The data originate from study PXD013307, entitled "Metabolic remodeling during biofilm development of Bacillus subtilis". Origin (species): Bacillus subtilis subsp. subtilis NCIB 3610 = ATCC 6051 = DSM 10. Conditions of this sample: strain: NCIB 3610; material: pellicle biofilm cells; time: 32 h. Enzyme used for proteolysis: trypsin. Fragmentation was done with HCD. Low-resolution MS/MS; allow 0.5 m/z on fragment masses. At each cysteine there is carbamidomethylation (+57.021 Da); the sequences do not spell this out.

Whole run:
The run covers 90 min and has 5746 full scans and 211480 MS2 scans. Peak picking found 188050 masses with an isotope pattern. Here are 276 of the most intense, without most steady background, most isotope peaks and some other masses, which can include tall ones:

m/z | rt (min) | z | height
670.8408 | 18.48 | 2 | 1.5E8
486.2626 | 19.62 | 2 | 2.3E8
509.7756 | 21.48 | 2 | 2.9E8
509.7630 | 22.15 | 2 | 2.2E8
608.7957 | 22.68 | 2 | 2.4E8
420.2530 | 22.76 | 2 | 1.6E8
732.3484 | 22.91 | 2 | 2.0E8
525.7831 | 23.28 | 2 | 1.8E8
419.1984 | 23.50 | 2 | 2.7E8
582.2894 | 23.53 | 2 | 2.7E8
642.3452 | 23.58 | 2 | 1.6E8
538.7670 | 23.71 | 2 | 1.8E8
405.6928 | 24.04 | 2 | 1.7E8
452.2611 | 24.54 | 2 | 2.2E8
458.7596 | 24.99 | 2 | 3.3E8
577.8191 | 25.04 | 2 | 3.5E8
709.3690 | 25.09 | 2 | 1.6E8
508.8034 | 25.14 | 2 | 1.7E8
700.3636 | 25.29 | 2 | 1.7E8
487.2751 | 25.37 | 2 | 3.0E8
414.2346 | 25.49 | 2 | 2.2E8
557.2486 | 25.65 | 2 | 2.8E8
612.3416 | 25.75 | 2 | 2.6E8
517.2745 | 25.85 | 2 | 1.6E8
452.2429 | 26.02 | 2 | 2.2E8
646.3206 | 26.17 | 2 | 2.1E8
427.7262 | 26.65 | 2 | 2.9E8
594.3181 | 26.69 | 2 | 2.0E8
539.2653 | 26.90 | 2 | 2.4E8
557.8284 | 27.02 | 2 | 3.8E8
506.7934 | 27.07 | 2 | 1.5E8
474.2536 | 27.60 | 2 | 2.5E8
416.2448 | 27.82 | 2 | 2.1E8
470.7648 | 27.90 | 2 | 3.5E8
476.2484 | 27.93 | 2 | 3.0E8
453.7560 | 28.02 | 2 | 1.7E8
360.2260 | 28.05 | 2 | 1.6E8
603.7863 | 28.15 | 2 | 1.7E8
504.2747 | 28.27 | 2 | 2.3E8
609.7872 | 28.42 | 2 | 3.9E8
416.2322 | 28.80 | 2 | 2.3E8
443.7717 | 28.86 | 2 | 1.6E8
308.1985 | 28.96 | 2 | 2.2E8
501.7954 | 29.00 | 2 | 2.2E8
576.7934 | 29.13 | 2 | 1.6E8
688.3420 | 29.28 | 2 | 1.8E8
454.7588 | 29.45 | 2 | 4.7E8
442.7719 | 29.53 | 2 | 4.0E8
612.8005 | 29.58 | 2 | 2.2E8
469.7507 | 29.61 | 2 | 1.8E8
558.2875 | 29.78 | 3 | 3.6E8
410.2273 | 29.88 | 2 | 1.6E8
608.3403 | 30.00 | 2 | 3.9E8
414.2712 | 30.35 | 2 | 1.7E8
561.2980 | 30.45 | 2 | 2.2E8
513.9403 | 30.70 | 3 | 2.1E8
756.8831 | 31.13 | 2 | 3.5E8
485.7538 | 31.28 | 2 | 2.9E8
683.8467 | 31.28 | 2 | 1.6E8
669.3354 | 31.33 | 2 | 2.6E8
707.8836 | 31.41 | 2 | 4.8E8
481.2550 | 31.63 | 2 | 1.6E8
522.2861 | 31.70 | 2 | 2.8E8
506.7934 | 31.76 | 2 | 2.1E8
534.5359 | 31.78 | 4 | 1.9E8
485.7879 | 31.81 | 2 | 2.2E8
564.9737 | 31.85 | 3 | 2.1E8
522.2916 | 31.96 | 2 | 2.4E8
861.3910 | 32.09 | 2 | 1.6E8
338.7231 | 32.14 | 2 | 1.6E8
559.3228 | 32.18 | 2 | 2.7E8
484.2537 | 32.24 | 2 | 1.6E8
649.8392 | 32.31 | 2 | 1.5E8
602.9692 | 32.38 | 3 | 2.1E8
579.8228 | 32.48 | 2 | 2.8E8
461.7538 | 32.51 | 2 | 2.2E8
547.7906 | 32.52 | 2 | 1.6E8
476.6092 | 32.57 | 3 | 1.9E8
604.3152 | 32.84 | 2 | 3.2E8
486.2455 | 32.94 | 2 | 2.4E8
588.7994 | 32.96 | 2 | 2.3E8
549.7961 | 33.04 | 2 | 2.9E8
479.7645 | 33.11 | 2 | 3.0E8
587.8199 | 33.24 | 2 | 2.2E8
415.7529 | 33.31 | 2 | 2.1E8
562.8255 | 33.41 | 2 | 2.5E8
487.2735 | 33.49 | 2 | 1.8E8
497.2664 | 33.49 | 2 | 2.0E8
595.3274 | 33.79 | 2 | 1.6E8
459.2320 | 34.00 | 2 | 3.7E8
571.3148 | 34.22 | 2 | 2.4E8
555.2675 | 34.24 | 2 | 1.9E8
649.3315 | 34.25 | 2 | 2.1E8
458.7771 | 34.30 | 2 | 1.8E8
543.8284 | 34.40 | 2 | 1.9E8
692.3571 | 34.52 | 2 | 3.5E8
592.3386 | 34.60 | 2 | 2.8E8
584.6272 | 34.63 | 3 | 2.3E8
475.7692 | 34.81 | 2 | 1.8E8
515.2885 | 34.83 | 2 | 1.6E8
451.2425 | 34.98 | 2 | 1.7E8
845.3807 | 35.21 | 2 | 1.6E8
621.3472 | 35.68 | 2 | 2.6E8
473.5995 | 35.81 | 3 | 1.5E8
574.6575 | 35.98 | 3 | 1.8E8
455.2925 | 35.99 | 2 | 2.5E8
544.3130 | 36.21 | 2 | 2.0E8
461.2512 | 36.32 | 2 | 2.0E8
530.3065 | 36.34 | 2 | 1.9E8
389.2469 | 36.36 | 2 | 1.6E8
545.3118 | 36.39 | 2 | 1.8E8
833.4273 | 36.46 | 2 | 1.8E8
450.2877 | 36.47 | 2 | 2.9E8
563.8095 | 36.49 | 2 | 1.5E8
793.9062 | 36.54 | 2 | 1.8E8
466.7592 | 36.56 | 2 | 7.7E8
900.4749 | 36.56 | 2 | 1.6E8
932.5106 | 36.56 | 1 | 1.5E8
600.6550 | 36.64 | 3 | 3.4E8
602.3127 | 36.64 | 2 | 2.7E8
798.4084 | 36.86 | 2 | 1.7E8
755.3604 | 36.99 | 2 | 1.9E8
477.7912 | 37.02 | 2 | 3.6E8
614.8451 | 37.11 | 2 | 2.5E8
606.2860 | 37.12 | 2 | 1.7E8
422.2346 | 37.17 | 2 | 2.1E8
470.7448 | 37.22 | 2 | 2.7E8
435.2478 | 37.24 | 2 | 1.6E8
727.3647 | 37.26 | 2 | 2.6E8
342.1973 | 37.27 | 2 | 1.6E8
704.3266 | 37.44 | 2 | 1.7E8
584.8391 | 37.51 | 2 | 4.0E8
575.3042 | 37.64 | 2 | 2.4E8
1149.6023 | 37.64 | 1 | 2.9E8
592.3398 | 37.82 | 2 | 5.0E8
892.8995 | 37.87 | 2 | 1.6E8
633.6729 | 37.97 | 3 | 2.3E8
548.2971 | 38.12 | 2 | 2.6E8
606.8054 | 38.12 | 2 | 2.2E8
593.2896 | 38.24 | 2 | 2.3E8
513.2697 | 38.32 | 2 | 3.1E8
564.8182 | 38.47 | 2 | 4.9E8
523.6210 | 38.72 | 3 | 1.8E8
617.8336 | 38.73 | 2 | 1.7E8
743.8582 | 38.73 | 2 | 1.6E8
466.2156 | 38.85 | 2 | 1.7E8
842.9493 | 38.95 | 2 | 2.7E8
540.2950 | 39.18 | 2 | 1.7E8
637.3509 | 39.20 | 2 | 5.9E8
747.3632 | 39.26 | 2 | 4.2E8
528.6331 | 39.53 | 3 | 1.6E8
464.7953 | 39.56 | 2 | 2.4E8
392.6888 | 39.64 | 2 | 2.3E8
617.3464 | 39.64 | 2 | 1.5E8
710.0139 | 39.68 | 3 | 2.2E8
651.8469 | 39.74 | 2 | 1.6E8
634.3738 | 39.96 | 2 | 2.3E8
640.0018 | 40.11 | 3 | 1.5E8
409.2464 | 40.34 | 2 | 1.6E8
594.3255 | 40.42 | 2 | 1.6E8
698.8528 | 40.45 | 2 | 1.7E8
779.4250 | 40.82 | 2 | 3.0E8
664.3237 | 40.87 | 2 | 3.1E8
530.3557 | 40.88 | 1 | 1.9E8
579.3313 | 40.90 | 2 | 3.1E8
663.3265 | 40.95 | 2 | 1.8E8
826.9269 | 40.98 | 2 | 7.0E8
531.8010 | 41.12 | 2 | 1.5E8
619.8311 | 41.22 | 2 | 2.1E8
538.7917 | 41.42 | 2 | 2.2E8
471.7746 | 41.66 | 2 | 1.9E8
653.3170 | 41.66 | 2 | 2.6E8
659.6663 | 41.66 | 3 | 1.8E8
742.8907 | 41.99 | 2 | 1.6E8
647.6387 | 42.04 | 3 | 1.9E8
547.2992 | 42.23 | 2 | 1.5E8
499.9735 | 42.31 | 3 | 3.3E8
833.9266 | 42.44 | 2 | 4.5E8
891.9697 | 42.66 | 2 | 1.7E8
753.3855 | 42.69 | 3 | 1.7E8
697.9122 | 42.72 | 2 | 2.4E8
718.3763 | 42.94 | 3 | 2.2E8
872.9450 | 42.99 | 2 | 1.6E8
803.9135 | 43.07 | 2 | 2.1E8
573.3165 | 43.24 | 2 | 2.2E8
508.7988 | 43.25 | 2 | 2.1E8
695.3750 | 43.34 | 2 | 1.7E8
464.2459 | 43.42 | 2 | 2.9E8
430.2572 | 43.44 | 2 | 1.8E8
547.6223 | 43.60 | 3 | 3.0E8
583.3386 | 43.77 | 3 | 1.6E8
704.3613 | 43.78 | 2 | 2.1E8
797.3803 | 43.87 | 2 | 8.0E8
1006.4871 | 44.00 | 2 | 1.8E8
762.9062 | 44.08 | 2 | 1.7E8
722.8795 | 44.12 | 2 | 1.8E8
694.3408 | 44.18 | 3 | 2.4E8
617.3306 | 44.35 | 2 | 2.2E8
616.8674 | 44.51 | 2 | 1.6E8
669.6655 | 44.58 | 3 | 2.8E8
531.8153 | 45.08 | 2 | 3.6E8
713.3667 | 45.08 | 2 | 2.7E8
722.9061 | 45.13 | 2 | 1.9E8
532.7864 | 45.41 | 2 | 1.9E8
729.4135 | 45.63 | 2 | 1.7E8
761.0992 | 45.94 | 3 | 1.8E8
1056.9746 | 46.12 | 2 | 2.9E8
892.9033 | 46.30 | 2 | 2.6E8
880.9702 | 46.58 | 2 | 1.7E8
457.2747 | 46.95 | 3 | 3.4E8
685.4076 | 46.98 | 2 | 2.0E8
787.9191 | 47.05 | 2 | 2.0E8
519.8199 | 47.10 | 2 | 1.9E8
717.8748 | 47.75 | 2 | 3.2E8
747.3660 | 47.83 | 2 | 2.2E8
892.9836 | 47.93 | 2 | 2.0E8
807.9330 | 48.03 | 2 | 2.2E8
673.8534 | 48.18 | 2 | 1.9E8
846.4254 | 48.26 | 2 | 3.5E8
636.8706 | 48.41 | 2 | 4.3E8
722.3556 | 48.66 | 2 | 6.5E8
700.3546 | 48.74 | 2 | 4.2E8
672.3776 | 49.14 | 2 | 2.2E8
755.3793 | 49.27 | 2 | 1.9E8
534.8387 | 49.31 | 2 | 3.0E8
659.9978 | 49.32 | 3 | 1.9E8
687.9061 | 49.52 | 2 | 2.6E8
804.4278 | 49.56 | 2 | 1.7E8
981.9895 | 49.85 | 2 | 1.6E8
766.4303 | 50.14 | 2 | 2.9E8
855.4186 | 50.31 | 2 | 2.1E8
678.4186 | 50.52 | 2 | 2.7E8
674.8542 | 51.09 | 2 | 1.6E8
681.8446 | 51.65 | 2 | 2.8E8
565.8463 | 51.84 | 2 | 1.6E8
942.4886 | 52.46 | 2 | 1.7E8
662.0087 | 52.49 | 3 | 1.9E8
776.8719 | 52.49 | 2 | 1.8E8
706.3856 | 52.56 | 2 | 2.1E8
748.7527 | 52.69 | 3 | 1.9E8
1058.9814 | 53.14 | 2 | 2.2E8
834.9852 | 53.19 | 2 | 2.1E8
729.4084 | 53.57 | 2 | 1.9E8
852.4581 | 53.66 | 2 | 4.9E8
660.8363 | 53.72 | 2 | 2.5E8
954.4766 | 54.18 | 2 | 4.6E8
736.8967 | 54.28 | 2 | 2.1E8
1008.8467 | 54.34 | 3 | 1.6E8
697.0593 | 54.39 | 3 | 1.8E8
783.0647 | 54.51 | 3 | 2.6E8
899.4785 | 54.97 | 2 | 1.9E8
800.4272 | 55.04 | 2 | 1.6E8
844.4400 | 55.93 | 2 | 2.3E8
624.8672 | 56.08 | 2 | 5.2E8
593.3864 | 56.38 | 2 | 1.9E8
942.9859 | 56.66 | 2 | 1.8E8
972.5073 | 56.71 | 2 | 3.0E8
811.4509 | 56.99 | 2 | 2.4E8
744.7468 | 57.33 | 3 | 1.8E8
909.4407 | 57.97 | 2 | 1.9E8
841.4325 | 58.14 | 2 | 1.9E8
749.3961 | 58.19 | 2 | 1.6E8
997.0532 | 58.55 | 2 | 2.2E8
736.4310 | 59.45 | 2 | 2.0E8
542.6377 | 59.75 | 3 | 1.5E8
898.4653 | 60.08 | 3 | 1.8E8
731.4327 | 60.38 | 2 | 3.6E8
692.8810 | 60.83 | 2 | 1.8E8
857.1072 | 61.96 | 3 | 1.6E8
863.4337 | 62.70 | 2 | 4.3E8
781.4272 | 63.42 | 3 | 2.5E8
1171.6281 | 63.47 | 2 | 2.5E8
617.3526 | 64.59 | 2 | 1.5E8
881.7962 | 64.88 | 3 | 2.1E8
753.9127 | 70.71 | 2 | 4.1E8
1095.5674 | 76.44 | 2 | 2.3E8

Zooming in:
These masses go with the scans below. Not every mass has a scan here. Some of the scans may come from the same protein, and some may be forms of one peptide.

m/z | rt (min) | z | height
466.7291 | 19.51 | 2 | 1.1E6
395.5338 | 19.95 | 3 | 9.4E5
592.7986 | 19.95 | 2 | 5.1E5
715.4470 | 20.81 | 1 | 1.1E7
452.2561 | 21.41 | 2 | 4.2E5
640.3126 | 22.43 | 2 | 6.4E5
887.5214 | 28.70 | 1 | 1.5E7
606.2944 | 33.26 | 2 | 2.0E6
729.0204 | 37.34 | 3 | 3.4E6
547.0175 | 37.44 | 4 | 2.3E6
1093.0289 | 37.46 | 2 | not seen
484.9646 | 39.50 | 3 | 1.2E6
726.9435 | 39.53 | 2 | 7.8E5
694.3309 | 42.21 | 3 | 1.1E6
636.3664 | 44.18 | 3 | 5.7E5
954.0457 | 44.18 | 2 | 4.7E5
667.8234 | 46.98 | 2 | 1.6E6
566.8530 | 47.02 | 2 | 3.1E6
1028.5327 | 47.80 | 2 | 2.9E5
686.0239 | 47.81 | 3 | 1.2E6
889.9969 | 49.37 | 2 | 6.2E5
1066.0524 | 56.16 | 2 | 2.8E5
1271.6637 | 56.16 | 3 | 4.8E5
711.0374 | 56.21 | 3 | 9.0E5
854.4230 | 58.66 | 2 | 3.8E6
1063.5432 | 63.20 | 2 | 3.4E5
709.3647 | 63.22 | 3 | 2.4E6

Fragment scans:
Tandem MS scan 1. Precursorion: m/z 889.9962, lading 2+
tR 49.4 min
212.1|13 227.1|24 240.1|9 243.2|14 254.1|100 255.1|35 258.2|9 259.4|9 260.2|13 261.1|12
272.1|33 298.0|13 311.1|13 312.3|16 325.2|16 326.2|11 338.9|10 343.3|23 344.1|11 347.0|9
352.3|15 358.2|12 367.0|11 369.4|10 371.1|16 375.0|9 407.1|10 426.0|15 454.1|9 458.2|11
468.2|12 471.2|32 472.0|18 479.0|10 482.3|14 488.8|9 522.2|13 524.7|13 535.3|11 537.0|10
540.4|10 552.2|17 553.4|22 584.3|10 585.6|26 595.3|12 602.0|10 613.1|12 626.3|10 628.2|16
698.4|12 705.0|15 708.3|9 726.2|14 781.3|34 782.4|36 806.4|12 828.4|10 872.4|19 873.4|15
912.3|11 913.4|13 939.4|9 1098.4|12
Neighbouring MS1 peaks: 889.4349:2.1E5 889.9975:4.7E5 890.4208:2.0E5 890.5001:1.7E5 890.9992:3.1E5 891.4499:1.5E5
Proposed peptide: GTLVPTINAMPVNPNIK
Probability correct: 99%
Alternative assignments: none
Protein: Polyketide synthase PksR (pksR, O31784)
Peak annotations: 254.1: b3-18; 260.2: y2; 272.1: b3; 371.1: b4; 468.2: b5; 471.2: y4; 705.0: y13^2; 781.3: y7; 912.3: y8

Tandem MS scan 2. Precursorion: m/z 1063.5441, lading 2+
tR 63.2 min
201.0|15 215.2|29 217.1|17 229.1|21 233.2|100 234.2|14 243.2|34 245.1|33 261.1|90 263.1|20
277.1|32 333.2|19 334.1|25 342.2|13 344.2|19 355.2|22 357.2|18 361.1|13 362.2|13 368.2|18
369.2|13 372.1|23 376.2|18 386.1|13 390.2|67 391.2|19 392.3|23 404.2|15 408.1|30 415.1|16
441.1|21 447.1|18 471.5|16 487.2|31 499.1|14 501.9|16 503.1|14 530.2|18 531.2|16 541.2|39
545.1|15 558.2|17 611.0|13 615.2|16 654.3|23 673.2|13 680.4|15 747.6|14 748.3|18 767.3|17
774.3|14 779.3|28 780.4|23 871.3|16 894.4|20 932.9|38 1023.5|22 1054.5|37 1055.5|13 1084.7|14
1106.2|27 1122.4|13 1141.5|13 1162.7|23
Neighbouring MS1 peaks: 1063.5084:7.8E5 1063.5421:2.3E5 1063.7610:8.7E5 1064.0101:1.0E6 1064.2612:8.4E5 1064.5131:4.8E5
Proposed peptide: EAANMDPQEFLLLIHAWK
Probability correct: 90%
Alternative assignments: none
Protein: Polyketide synthase PksR (pksR, O31784)
Peak annotations: 201.0: b2; 333.2: y2; 368.2: b4-18; 386.1: b4; 404.2: y3; 499.1: b5-18; 541.2: y4; 615.2: b6-17; 654.3: y5; 767.3: y6; 871.3: y14^2; 1054.5: p-18^2

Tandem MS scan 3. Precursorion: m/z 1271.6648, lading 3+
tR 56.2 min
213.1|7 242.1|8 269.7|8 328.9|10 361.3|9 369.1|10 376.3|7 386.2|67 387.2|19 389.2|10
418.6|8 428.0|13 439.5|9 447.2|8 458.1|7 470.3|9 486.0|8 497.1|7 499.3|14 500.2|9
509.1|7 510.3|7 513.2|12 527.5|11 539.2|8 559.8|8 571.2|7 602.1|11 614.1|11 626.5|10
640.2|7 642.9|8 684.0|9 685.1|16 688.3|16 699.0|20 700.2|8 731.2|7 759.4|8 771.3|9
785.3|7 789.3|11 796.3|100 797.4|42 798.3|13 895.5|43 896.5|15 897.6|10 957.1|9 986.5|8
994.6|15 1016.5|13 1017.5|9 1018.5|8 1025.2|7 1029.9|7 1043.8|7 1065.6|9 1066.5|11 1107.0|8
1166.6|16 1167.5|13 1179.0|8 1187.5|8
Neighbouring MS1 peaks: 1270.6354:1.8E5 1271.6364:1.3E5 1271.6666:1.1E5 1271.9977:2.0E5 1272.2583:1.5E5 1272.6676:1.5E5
Proposed peptide: AMEDAGLTGQVLSSRPTGVFVAAGNTDTAVVPSLIPNR isolated at M+1
Probability correct: 85%
Alternative assignments: something else, 15%
Protein: Polyketide synthase PksR (pksR, O31784)
Peak annotations: 369.1: y3-17; 386.2: y3; 387.2: y3 isotope; 447.2: b4; 499.3: y4; 688.3: b7; 771.3: b8-18; 789.3: b8; 796.3: y7; 797.4: y7 isotope; 895.5: y8; 896.5: y8 isotope; 994.6: y9; 1065.6: y10; 1166.6: y11; 1167.5: y11 isotope

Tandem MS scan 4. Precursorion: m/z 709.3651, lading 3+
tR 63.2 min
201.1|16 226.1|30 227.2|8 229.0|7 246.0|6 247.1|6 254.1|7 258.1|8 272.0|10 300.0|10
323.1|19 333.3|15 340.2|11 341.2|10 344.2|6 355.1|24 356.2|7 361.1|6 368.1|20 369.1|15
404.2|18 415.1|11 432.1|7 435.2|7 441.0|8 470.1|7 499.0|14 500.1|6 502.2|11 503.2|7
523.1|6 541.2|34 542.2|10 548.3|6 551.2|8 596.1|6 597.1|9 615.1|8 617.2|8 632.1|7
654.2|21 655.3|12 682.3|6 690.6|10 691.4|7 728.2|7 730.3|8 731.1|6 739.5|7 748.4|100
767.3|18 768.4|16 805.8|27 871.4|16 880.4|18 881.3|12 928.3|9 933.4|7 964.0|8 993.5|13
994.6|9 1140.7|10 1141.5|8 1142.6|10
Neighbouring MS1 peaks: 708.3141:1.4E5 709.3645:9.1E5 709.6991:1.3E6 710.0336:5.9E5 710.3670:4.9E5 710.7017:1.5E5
The same neutral mass as scan 2, at another charge and at about the same time. Recurring here: that scan's b2, y2, y3, y4, y5, y6 and y14^2.
Proposed peptide: EAANMDPQEFLLLIHAWK
Probability correct: 99%
Alternative assignments: none
Protein: Polyketide synthase PksR (pksR, O31784)
Peak annotations: 201.1: b2; 254.1: b3-18; 272.0: b3; 333.3: y2; 368.1: b4-18; 404.2: y3; 441.0: y7^2; 499.0: y12^3 or b5-18; 541.2: y4; 542.2: y4 isotope; 632.1: b6; 654.2: y5; 748.4: y12^2; 767.3: y6; 805.8: y13^2; 871.4: y14^2; 880.4: y7; 881.3: y7 isotope; 928.3: y15^2; 993.5: y8; 994.6: y8 isotope; 1140.7: y9; 1141.5: y9 isotope

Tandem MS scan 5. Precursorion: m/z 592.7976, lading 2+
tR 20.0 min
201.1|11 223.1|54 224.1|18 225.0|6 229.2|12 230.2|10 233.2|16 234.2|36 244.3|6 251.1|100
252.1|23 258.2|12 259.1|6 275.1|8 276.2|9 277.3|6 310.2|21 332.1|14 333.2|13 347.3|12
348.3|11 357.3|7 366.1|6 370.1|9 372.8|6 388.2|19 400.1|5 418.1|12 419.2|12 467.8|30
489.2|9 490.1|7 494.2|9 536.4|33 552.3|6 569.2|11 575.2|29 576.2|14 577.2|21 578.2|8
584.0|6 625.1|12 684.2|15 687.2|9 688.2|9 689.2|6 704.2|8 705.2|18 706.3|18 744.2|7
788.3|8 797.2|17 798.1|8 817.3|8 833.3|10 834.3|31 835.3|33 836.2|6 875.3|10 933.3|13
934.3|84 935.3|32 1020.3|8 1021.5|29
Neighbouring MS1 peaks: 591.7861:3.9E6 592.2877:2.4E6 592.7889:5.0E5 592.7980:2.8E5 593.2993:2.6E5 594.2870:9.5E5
Proposed peptide: LHHIDQMYK
Probability correct: 99%
Alternative assignments: none
Protein: Polyketide synthase PksR (pksR, O31784)
Peak annotations: 223.1: a2; 233.2: b2-18; 251.1: b2; 310.2: y2; 370.1: b3-18; 388.2: b3; 467.8: y7^2; 536.4: y8^2; 552.3: y4-17; 569.2: y4; 684.2: y5; 744.2: b6; 797.2: y6; 798.1: y6 isotope; 875.3: b7; 934.3: y7; 935.3: y7 isotope; 1020.3: b8-18; 1021.5: b8-17

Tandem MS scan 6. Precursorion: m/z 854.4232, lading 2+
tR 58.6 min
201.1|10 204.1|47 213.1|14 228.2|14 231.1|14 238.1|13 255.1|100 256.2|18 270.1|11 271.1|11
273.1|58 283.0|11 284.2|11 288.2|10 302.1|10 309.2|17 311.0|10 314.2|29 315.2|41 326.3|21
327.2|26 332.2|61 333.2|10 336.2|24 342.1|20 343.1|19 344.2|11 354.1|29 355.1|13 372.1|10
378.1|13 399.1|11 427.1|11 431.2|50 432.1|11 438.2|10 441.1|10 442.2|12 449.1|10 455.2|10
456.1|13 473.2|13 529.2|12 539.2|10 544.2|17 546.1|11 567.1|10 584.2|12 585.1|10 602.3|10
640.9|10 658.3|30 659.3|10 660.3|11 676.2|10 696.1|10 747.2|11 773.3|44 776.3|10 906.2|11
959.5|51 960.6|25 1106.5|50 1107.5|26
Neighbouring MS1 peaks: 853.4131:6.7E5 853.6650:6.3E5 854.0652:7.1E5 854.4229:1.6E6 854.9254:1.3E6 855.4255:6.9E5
Proposed peptide: ANSVTEFWDNLVQGK
Probability correct: 99%
Alternative assignments: none
Protein: Polyketide synthase PksR (pksR, O31784)
Peak annotations: 204.1: y2; 255.1: b3-18; 273.1: b3; 314.2: y3-18; 332.2: y3; 354.1: b4-18; 372.1: b4; 431.2: y4; 432.1: y4 isotope; 455.2: b5-18; 456.1: b5-17; 473.2: b5; 544.2: y5; 584.2: b6-18; 602.3: b6; 658.3: y6; 659.3: y6 isotope; 773.3: y7; 959.5: y8; 960.6: y8 isotope; 1106.5: y9; 1107.5: y9 isotope

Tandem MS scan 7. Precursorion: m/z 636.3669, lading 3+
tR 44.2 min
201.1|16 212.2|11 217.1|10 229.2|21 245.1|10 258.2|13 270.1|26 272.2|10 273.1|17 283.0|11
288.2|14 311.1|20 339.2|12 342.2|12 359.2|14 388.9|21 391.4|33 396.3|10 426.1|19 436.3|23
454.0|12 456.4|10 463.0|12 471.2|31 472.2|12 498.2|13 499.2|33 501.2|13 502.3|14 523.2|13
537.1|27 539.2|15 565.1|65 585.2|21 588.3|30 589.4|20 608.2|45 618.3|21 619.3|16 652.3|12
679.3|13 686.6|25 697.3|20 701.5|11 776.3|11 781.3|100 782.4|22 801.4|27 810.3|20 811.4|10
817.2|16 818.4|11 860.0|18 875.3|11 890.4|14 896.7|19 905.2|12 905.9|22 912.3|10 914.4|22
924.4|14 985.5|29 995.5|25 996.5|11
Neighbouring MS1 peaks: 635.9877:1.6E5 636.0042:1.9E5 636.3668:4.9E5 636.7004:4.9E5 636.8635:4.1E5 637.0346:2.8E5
Relative to scan 1, this peptide measures about 128.10 Da heavier. Recurring here: scan 1's y4, y7 and y8. Shifted by that mass: that scan's b4 to 499.2 (b5 here).
Proposed peptide: KGTLVPTINAMPVNPNIK
Probability correct: 99%
Alternative assignments: none
Protein: Polyketide synthase PksR (pksR, O31784)
Peak annotations: 391.4: y7^2; 463.0: b9^2; 471.2: y4; 472.2: y4 isotope; 498.2: b10^2; 499.2: b5; 585.2: y5; 679.3: b7-18; 697.3: b7; 781.3: y7; 782.4: y7 isotope; 810.3: b8; 811.4: b8 isotope; 890.4: y17^2; 912.3: y8; 924.4: b9; 995.5: b10; 996.5: b10 isotope

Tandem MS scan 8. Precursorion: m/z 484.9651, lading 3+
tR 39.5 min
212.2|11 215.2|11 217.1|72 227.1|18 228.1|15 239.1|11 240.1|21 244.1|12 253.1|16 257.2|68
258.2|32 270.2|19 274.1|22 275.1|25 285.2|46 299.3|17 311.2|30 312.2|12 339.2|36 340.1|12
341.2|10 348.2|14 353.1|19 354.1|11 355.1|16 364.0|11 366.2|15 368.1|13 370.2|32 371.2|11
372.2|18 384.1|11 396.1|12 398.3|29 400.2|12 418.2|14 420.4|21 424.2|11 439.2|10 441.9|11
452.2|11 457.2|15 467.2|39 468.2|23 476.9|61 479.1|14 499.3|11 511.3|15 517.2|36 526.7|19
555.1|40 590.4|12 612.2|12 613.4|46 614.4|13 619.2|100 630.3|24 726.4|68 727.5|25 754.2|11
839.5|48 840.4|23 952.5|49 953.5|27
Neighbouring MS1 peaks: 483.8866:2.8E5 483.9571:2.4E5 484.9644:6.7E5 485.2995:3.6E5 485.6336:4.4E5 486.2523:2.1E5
Proposed peptide: SEGAGVLIIKPLQK
Probability correct: 99%
Alternative assignments: none
Protein: Polyketide synthase PksR (pksR, O31784)
Peak annotations: 217.1: b2; 257.2: y2-18; 274.1: b3; 275.1: y2; 370.2: y3-18 or y10^3; 384.1: b5-18; 420.4: y7^2; 467.2: y4-18; 476.9: y8^2; 479.1: p-18^3; 555.1: y10^2; 613.4: y5; 614.4: y5 isotope; 619.2: y12^2; 726.4: y6; 727.5: y6 isotope; 839.5: y7; 952.5: y8; 953.5: y8 isotope

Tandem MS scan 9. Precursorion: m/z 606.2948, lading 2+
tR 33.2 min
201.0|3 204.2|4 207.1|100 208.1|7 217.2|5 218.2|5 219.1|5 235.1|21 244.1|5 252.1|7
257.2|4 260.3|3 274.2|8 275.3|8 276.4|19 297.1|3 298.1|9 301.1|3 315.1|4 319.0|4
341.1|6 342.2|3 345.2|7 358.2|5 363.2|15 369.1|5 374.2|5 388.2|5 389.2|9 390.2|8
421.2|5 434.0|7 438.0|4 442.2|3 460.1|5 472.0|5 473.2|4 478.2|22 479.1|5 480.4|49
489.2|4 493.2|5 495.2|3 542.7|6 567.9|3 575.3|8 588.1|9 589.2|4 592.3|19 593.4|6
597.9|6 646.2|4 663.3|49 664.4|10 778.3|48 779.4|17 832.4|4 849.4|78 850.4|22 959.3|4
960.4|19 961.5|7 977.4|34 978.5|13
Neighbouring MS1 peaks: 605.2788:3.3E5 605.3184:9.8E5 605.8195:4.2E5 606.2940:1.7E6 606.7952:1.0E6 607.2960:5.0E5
Proposed peptide: SFQADANGFVR
Probability correct: 99%
Alternative assignments: none
Protein: Polyketide synthase PksR (pksR, O31784)
Peak annotations: 207.1: a2; 217.2: b2-18; 235.1: b2; 257.2: y2-17; 274.2: y2; 345.2: b3-18; 363.2: b3; 421.2: y3; 478.2: y4; 479.1: y4 isotope; 480.4: y9-18^2; 489.2: y9^2; 575.3: y5-17; 592.3: y5; 593.4: y5 isotope; 663.3: y6; 664.4: y6 isotope; 778.3: y7; 779.4: y7 isotope; 832.4: y8-17; 849.4: y8; 850.4: y8 isotope; 960.4: y9-17; 961.5: y9-17 isotope; 977.4: y9; 978.5: y9 isotope

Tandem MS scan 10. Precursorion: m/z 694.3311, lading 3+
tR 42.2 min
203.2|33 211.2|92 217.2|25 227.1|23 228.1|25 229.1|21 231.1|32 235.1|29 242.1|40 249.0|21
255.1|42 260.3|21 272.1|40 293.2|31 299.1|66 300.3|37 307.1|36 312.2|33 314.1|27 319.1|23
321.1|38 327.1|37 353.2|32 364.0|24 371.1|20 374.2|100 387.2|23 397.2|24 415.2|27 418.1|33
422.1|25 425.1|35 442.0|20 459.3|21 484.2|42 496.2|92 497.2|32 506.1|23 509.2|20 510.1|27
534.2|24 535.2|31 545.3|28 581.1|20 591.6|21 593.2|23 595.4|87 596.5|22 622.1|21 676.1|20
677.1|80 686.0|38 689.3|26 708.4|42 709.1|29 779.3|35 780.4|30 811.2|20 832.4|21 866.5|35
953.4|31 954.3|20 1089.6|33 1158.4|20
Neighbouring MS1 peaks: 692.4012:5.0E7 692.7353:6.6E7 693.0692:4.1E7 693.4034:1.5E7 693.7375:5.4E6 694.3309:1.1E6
Proposed peptide: GPSEYYEAACSSALVALHR
Probability correct: 99%
Alternative assignments: none
Protein: Polyketide synthase PksR (pksR, O31784)
Peak annotations: 242.1: b3; 312.2: y2; 371.1: b4; 425.1: y3; 496.2: y4; 497.2: y4 isotope; 534.2: b5; 593.2: y11^2; 595.4: y5; 596.5: y5 isotope; 708.4: y6; 779.3: y7; 866.5: y8; 953.4: y9; 954.3: y9 isotope

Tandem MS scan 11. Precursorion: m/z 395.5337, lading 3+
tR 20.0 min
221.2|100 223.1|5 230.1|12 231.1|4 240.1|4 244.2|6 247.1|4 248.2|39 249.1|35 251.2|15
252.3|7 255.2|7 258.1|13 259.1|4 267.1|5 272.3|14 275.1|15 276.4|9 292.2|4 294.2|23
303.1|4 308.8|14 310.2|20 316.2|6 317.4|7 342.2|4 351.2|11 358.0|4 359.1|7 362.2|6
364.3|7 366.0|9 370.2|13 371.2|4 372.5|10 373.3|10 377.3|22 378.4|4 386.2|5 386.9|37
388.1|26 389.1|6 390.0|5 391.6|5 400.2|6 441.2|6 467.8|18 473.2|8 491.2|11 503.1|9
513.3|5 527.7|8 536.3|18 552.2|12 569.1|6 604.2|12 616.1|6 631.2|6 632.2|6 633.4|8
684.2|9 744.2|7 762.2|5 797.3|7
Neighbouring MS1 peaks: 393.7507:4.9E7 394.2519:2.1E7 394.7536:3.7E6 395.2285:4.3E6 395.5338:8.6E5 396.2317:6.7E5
The same neutral mass as scan 5, at another charge and at about the same time. The peaks in common include scan 5's b6, y2, y5, y6, y7^2 and y8^2.
Proposed peptide: LHHIDQMYK
Probability correct: 99%
Alternative assignments: none
Protein: Polyketide synthase PksR (pksR, O31784)
Peak annotations: 221.2: y3^2; 223.1: a2; 251.2: b2 or b4^2; 308.8: b5^2; 310.2: y2; 370.2: b3-18; 371.2: b3-18 isotope; 441.2: y3; 467.8: y7^2; 536.3: y8^2; 684.2: y5; 744.2: b6; 797.3: y6

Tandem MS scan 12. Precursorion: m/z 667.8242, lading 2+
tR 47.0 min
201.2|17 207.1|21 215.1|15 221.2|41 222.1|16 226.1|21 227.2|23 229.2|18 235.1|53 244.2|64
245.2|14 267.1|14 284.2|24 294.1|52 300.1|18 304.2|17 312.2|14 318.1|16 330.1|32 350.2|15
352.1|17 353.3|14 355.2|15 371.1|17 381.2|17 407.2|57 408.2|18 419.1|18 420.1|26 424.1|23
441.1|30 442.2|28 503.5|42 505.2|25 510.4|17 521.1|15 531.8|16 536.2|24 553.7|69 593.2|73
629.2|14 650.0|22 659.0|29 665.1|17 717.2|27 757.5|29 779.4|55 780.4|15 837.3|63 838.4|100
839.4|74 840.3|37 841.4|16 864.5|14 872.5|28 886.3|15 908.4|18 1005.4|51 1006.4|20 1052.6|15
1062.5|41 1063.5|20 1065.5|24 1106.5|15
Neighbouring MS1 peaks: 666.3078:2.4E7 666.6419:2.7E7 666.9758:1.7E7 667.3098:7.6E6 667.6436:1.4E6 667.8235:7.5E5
Proposed peptide: TGNGPEWGELFK
Probability correct: 99%
Alternative assignments: none
Protein: Polyketide synthase PksR (pksR, O31784)
Peak annotations: 294.1: y2; 312.2: b4-18; 330.1: b4; 407.2: y3; 408.2: y3 isotope; 503.5: y8^2; 531.8: y9^2; 536.2: y4; 593.2: y5; 659.0: p-18^2; 779.4: y6; 780.4: y6 isotope; 908.4: y7; 1005.4: y8; 1006.4: y8 isotope; 1062.5: y9; 1063.5: y9 isotope

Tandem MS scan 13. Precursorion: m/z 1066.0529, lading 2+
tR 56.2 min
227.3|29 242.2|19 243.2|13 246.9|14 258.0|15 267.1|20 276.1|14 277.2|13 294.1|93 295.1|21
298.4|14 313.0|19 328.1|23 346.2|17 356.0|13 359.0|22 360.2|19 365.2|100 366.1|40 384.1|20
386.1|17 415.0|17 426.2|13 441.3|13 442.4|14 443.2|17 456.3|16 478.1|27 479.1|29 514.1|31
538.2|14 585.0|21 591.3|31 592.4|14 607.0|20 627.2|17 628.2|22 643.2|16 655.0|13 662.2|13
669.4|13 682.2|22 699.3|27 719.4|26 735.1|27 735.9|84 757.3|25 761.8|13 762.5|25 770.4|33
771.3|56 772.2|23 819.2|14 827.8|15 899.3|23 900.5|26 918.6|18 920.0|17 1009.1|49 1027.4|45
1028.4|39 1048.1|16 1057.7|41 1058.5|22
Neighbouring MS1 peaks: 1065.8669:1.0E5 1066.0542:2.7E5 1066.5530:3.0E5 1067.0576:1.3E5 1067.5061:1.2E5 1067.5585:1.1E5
Proposed peptide: DREINAAEQWAQGALIAFK
Probability correct: 99%
Alternative assignments: none
Protein: Polyketide synthase PksR (pksR, O31784)
Peak annotations: 276.1: y2-18; 294.1: y2; 365.2: y3; 384.1: b3-17; 478.1: y4; 514.1: b4; 591.3: y5; 592.4: y5 isotope; 628.2: b5; 682.2: b6-17; 699.3: b6; 719.4: y7; 770.4: b7; 899.3: b8; 918.6: y9; 1027.4: b9

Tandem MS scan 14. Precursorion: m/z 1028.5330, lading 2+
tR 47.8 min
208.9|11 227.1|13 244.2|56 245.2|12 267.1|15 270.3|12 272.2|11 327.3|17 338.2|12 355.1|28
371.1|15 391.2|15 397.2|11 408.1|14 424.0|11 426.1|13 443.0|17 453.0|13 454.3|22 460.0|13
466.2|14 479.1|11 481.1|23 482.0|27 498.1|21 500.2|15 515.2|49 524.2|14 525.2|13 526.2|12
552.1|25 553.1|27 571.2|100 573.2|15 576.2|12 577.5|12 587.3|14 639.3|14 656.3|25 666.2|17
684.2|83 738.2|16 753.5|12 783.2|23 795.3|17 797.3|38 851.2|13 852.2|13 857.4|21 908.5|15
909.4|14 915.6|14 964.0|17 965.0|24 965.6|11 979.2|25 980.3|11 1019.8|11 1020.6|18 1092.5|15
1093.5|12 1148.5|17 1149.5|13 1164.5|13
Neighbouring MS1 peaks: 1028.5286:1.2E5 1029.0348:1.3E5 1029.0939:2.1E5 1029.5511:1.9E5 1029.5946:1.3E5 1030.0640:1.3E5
Proposed peptide: TIEHAADGIAIIGMSGQFPK
Probability correct: 99%
Alternative assignments: none
Protein: Polyketide synthase PksR (pksR, O31784)
Peak annotations: 227.1: y2-17; 244.2: y2; 391.2: y3; 481.1: b4; 524.2: a5; 552.1: b5; 576.2: y5; 738.2: b7; 795.3: b8; 851.2: y8; 908.5: b9; 979.2: b10; 980.3: b10 isotope; 1092.5: b11; 1093.5: b11 isotope; 1148.5: y11; 1149.5: y11 isotope

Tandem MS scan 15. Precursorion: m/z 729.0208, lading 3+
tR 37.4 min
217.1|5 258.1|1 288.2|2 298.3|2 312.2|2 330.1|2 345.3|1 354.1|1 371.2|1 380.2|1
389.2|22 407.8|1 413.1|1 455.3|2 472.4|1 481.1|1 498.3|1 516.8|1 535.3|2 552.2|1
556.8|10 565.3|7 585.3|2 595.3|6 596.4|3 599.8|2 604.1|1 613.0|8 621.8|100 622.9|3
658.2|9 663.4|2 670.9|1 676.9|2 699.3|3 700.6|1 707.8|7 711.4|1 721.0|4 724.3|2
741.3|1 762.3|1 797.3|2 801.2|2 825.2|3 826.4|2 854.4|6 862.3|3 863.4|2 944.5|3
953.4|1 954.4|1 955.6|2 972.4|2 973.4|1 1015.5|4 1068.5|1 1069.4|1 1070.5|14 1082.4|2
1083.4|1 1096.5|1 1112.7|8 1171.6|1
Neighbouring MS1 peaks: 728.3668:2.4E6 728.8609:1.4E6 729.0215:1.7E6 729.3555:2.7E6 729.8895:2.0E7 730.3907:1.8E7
Proposed peptide: LEHTAFYLQEQTEPWHR
Probability correct: 90%
Alternative assignments: none
Protein: Polyketide synthase PksR (pksR, O31784)
Peak annotations: 312.2: y2; 595.3: y4; 596.4: y4 isotope; 699.3: b6; 825.2: y6; 826.4: y6 isotope; 862.3: b7; 863.4: b7 isotope

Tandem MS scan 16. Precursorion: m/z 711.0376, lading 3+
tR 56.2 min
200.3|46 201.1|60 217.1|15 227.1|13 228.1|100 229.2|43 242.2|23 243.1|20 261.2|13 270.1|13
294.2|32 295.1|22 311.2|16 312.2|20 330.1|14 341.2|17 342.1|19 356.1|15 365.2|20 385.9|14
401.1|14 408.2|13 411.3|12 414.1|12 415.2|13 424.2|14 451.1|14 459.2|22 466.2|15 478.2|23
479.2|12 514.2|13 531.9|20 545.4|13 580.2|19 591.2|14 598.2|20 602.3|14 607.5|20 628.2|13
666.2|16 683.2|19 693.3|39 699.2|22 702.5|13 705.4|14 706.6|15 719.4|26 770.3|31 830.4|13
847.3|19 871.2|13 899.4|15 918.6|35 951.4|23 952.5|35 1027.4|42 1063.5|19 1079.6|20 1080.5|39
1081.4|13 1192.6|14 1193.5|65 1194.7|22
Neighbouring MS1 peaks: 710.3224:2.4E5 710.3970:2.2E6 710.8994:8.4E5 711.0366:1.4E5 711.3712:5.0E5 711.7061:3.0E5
Same neutral mass as scan 13, in a different charge state and at about the same time. The peaks in common include scan 13's b7, b8, b9, y2, y3, y4, y7 and y9.
Proposed peptide: DREINAAEQWAQGALIAFK
Probability correct: 99%
Alternative assignments: none
Protein: Polyketide synthase PksR (pksR, O31784)
Peak annotations: 201.1: b3^2; 294.2: y2; 365.2: y3; 385.9: b7^2; 401.1: b3; 424.2: y8^2; 478.2: y4; 514.2: b4 or b9^2; 598.2: b10-18^2; 607.5: b10^2; 628.2: b5; 699.2: b6; 719.4: y7; 770.3: b7; 847.3: y8; 899.4: b8; 918.6: y9; 1027.4: b9

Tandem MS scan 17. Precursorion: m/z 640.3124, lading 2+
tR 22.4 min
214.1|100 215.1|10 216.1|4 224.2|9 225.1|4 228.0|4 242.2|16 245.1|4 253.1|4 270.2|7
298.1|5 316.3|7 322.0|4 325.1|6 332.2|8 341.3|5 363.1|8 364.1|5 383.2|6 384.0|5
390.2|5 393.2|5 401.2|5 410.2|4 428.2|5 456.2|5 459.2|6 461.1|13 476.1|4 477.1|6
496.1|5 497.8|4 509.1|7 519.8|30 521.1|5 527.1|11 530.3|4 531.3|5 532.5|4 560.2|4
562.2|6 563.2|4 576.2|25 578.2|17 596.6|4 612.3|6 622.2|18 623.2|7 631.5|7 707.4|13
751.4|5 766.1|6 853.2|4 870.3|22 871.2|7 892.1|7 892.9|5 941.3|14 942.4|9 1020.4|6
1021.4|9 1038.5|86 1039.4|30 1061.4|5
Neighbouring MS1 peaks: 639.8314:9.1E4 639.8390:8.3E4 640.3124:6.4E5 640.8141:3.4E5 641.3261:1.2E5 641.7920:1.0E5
Proposed peptide: QIPAYETNTDK
Probability correct: 99%
Alternative assignments: none
Protein: Polyketide synthase PksR (pksR, O31784)
Peak annotations: 214.1: a2; 224.2: b2-18; 242.2: b2; 245.1: y2-17; 322.0: b3-17; 363.1: y3; 393.2: b4-17; 410.2: b4; 459.2: y4-18; 477.1: y4; 519.8: y9^2; 560.2: y5-18; 576.2: y10^2; 578.2: y5; 707.4: y6; 870.3: y7; 871.2: y7 isotope; 941.3: y8; 942.4: y8 isotope; 1020.4: y9-18; 1021.4: y9-17; 1038.5: y9; 1039.4: y9 isotope

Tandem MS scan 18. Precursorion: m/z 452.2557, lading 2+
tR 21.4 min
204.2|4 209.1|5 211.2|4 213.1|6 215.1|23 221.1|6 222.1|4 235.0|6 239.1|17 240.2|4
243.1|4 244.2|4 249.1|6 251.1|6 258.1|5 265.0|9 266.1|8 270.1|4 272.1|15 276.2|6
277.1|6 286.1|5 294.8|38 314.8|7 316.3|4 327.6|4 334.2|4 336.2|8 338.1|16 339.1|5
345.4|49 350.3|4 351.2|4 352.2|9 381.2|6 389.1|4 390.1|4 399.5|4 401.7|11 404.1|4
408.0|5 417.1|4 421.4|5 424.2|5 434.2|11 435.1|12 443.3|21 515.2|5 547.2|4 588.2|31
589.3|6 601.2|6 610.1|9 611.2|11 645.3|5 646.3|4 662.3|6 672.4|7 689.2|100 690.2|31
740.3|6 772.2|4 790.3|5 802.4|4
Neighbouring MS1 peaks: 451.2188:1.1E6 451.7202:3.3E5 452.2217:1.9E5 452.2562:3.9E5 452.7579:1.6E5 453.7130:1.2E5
Proposed peptide: TITHLYR
Probability correct: 50%
Alternative assignments: something else, 50%
Protein: Polyketide synthase PksR (pksR, O31784), if the peptide is right
Peak annotations: 215.1: b2; 294.8: y4^2; 336.2: y5-18^2; 338.1: y2; 345.4: y5^2; 401.7: y6^2; 434.2: y3-17; 435.1: b4-18; 443.3: p-18^2; 588.2: y4; 589.3: y4 isotope; 689.2: y5; 690.2: y5 isotope; 802.4: y6

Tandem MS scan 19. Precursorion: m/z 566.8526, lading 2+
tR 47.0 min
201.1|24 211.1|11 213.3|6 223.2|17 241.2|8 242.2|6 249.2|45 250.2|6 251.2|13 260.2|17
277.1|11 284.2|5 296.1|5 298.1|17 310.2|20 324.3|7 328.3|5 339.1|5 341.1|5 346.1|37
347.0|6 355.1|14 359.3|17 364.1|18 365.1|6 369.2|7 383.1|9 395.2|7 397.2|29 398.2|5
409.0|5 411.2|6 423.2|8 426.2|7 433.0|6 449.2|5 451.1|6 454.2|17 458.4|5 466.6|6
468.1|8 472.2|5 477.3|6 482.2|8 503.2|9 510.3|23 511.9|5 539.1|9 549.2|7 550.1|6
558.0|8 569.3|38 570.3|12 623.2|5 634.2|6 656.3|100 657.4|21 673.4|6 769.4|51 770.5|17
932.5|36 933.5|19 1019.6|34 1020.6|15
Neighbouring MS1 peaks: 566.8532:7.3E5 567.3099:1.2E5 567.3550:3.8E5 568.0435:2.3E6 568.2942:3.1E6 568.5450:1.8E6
Proposed peptide: LSYISPIVIK
Probability correct: 99%
Alternative assignments: none
Protein: Polyketide synthase PksR (pksR, O31784)
Peak annotations: 201.1: b2; 260.2: y2; 341.1: y3-18; 346.1: b3-18; 359.3: y3; 364.1: b3; 365.1: b3 isotope; 449.2: a4; 454.2: y4-18; 472.2: y4; 477.3: b4; 510.3: y9^2; 569.3: y5; 570.3: y5 isotope; 656.3: y6; 657.4: y6 isotope; 769.4: y7; 770.5: y7 isotope; 932.5: y8; 933.5: y8 isotope; 1019.6: y9; 1020.6: y9 isotope

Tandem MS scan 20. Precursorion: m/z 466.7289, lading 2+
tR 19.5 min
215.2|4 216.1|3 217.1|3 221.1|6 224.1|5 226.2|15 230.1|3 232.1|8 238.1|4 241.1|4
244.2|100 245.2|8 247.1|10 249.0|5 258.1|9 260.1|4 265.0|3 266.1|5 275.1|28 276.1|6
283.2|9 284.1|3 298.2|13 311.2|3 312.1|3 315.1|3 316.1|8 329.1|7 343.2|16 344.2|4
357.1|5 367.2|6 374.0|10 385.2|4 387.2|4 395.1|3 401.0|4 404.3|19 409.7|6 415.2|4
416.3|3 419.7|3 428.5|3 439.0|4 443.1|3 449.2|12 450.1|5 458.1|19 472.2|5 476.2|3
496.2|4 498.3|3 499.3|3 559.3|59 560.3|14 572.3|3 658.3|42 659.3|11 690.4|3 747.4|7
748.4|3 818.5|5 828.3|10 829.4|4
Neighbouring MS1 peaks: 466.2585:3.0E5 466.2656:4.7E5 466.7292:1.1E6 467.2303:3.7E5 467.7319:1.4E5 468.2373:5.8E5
Proposed peptide: NCVSEVPK
Probability correct: 99%
Alternative assignments: none
Protein: Polyketide synthase PksR (pksR, O31784)
Peak annotations: 226.2: y2-18; 244.2: y2; 247.1: a2; 258.1: b2-17; 275.1: b2; 343.2: y3; 357.1: b3-17; 374.0: b3; 443.1: b4-18; 472.2: y4; 559.3: y5; 560.3: y5 isotope; 572.3: b5-18; 658.3: y6; 659.3: y6 isotope; 818.5: y7

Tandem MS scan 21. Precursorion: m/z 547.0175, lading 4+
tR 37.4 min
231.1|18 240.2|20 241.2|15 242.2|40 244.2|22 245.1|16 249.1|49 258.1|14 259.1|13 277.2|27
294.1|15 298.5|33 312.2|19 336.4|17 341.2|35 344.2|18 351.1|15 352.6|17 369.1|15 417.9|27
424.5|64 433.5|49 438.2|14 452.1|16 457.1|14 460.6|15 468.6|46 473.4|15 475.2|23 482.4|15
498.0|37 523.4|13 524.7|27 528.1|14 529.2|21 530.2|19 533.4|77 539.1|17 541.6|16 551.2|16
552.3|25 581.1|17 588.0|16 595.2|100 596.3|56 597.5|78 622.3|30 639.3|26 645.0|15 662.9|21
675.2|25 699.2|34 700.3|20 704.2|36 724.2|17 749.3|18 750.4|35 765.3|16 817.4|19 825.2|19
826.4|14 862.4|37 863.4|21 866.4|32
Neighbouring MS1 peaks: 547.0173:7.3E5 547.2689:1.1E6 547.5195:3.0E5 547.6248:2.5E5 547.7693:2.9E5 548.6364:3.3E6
The same neutral mass as scan 15, in a different charge state and at about the same time. Shared peaks include scan 15's b6, b7, y2, y4 and y6.
Proposed peptide: LEHTAFYLQEQTEPWHR
Probability correct: 99%
Alternative assignments: none
Protein: Polyketide synthase PksR (pksR, O31784)
Peak annotations: 294.1: y2-18; 312.2: y2; 498.0: y3; 541.6: y8^2; 552.3: b5 or b9^2; 595.2: y4; 699.2: b6; 700.3: b6 isotope; 724.2: y5; 817.4: y12^2; 825.2: y6; 862.4: b7; 863.4: b7 isotope

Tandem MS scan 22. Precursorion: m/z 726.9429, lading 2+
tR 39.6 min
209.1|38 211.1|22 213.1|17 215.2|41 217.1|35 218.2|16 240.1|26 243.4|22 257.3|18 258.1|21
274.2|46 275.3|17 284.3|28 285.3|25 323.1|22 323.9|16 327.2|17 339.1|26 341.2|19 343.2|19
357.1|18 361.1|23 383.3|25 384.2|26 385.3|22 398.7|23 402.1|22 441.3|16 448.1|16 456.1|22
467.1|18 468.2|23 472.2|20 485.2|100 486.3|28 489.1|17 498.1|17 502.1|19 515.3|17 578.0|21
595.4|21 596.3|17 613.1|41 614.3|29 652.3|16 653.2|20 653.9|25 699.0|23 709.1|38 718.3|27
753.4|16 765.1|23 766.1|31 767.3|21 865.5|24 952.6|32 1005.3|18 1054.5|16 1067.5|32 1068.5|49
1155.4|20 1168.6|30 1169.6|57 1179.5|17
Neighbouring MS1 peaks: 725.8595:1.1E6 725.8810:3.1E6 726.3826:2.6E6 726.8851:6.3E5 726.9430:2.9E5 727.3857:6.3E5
Same neutral mass as scan 8, at another charge and at about the same time. Recurring here: scan 8's b2, b3, y5 and y8.
Proposed peptide: SEGAGVLIIKPLQK
Probability correct: 99%
Alternative assignments: none
Protein: Polyketide synthase PksR (pksR, O31784)
Peak annotations: 217.1: b2; 258.1: y2-17; 274.2: b3; 327.2: b4-18; 384.2: b5-18; 402.1: b5; 485.2: y4; 486.3: y4 isotope; 595.4: y5-18; 613.1: y5; 952.6: y8

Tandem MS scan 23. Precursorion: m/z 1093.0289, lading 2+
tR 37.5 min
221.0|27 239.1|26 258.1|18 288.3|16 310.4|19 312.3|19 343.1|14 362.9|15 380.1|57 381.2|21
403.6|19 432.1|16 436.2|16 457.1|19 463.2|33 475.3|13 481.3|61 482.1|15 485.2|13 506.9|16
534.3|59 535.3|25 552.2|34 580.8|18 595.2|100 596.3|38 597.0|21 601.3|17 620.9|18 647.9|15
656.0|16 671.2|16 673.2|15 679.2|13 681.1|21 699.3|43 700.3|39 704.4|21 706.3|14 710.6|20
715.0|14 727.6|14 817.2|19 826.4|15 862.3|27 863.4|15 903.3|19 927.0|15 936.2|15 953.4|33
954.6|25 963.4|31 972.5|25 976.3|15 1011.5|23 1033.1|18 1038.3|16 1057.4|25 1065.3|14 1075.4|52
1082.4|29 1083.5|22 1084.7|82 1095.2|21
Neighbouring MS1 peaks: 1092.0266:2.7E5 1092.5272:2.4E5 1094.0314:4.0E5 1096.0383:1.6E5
The same neutral mass as scan 21, in a different charge state and at about the same time. Recurring here: scan 21's b6, b7 and y4.
Proposed peptide: LEHTAFYLQEQTEPWHR
Probability correct: 99%
Alternative assignments: none
Protein: Polyketide synthase PksR (pksR, O31784)
Peak annotations: 380.1: b3; 381.2: b3 isotope; 463.2: b4-18; 481.3: b4; 482.1: b4 isotope; 552.2: b5; 595.2: y4; 596.3: y4 isotope; 671.2: a6; 699.3: b6; 706.3: y5-18; 862.3: b7; 863.4: b7 isotope; 953.4: y7; 954.6: y7 isotope; 1082.4: y8; 1083.5: y8 isotope

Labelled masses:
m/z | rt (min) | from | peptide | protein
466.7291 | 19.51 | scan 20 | NCVSEVPK | pksR
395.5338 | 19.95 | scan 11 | LHHIDQMYK | pksR
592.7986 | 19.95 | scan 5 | LHHIDQMYK | pksR
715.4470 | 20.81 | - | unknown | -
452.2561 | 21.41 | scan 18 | TITHLYR (uncertain) | pksR, if the peptide is right
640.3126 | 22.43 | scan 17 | QIPAYETNTDK | pksR
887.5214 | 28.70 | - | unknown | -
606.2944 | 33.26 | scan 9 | SFQADANGFVR | pksR
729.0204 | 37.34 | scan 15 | LEHTAFYLQEQTEPWHR | pksR
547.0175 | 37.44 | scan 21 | LEHTAFYLQEQTEPWHR | pksR
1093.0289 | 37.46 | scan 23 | LEHTAFYLQEQTEPWHR | pksR
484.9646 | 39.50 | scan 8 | SEGAGVLIIKPLQK | pksR
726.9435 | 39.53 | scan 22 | SEGAGVLIIKPLQK | pksR
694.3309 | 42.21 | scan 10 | GPSEYYEAACSSALVALHR | pksR
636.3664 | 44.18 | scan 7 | KGTLVPTINAMPVNPNIK | pksR
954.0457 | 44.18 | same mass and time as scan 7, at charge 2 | KGTLVPTINAMPVNPNIK | pksR
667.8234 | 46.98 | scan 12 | TGNGPEWGELFK | pksR
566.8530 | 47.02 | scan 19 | LSYISPIVIK | pksR
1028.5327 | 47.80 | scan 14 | TIEHAADGIAIIGMSGQFPK | pksR
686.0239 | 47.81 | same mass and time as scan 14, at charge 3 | TIEHAADGIAIIGMSGQFPK | pksR
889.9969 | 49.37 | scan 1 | GTLVPTINAMPVNPNIK | pksR
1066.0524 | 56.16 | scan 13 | DREINAAEQWAQGALIAFK | pksR
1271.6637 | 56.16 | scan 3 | AMEDAGLTGQVLSSRPTGVFVAAGNTDTAVVPSLIPNR isolated at M+1 | pksR
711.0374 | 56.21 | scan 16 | DREINAAEQWAQGALIAFK | pksR
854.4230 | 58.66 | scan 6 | ANSVTEFWDNLVQGK | pksR
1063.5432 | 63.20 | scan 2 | EAANMDPQEFLLLIHAWK | pksR
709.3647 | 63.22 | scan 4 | EAANMDPQEFLLLIHAWK | pksR

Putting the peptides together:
- Scans 1, 2, 3, 4, 5, 6, 7, 8, 9, 10, 11, 12, 13, 14, 15, 16, 17, 19, 20, 21, 22 and 23: 16 peptides of Polyketide synthase PksR (pksR, O31784). These scans cover residues 893-927, 1071-1089, 1186-1195, 1257-1277, 1512-1565, 1607-1662, 1671-1689 and 1733-1757 of its 2543 residues. Scan 18 may belong here too.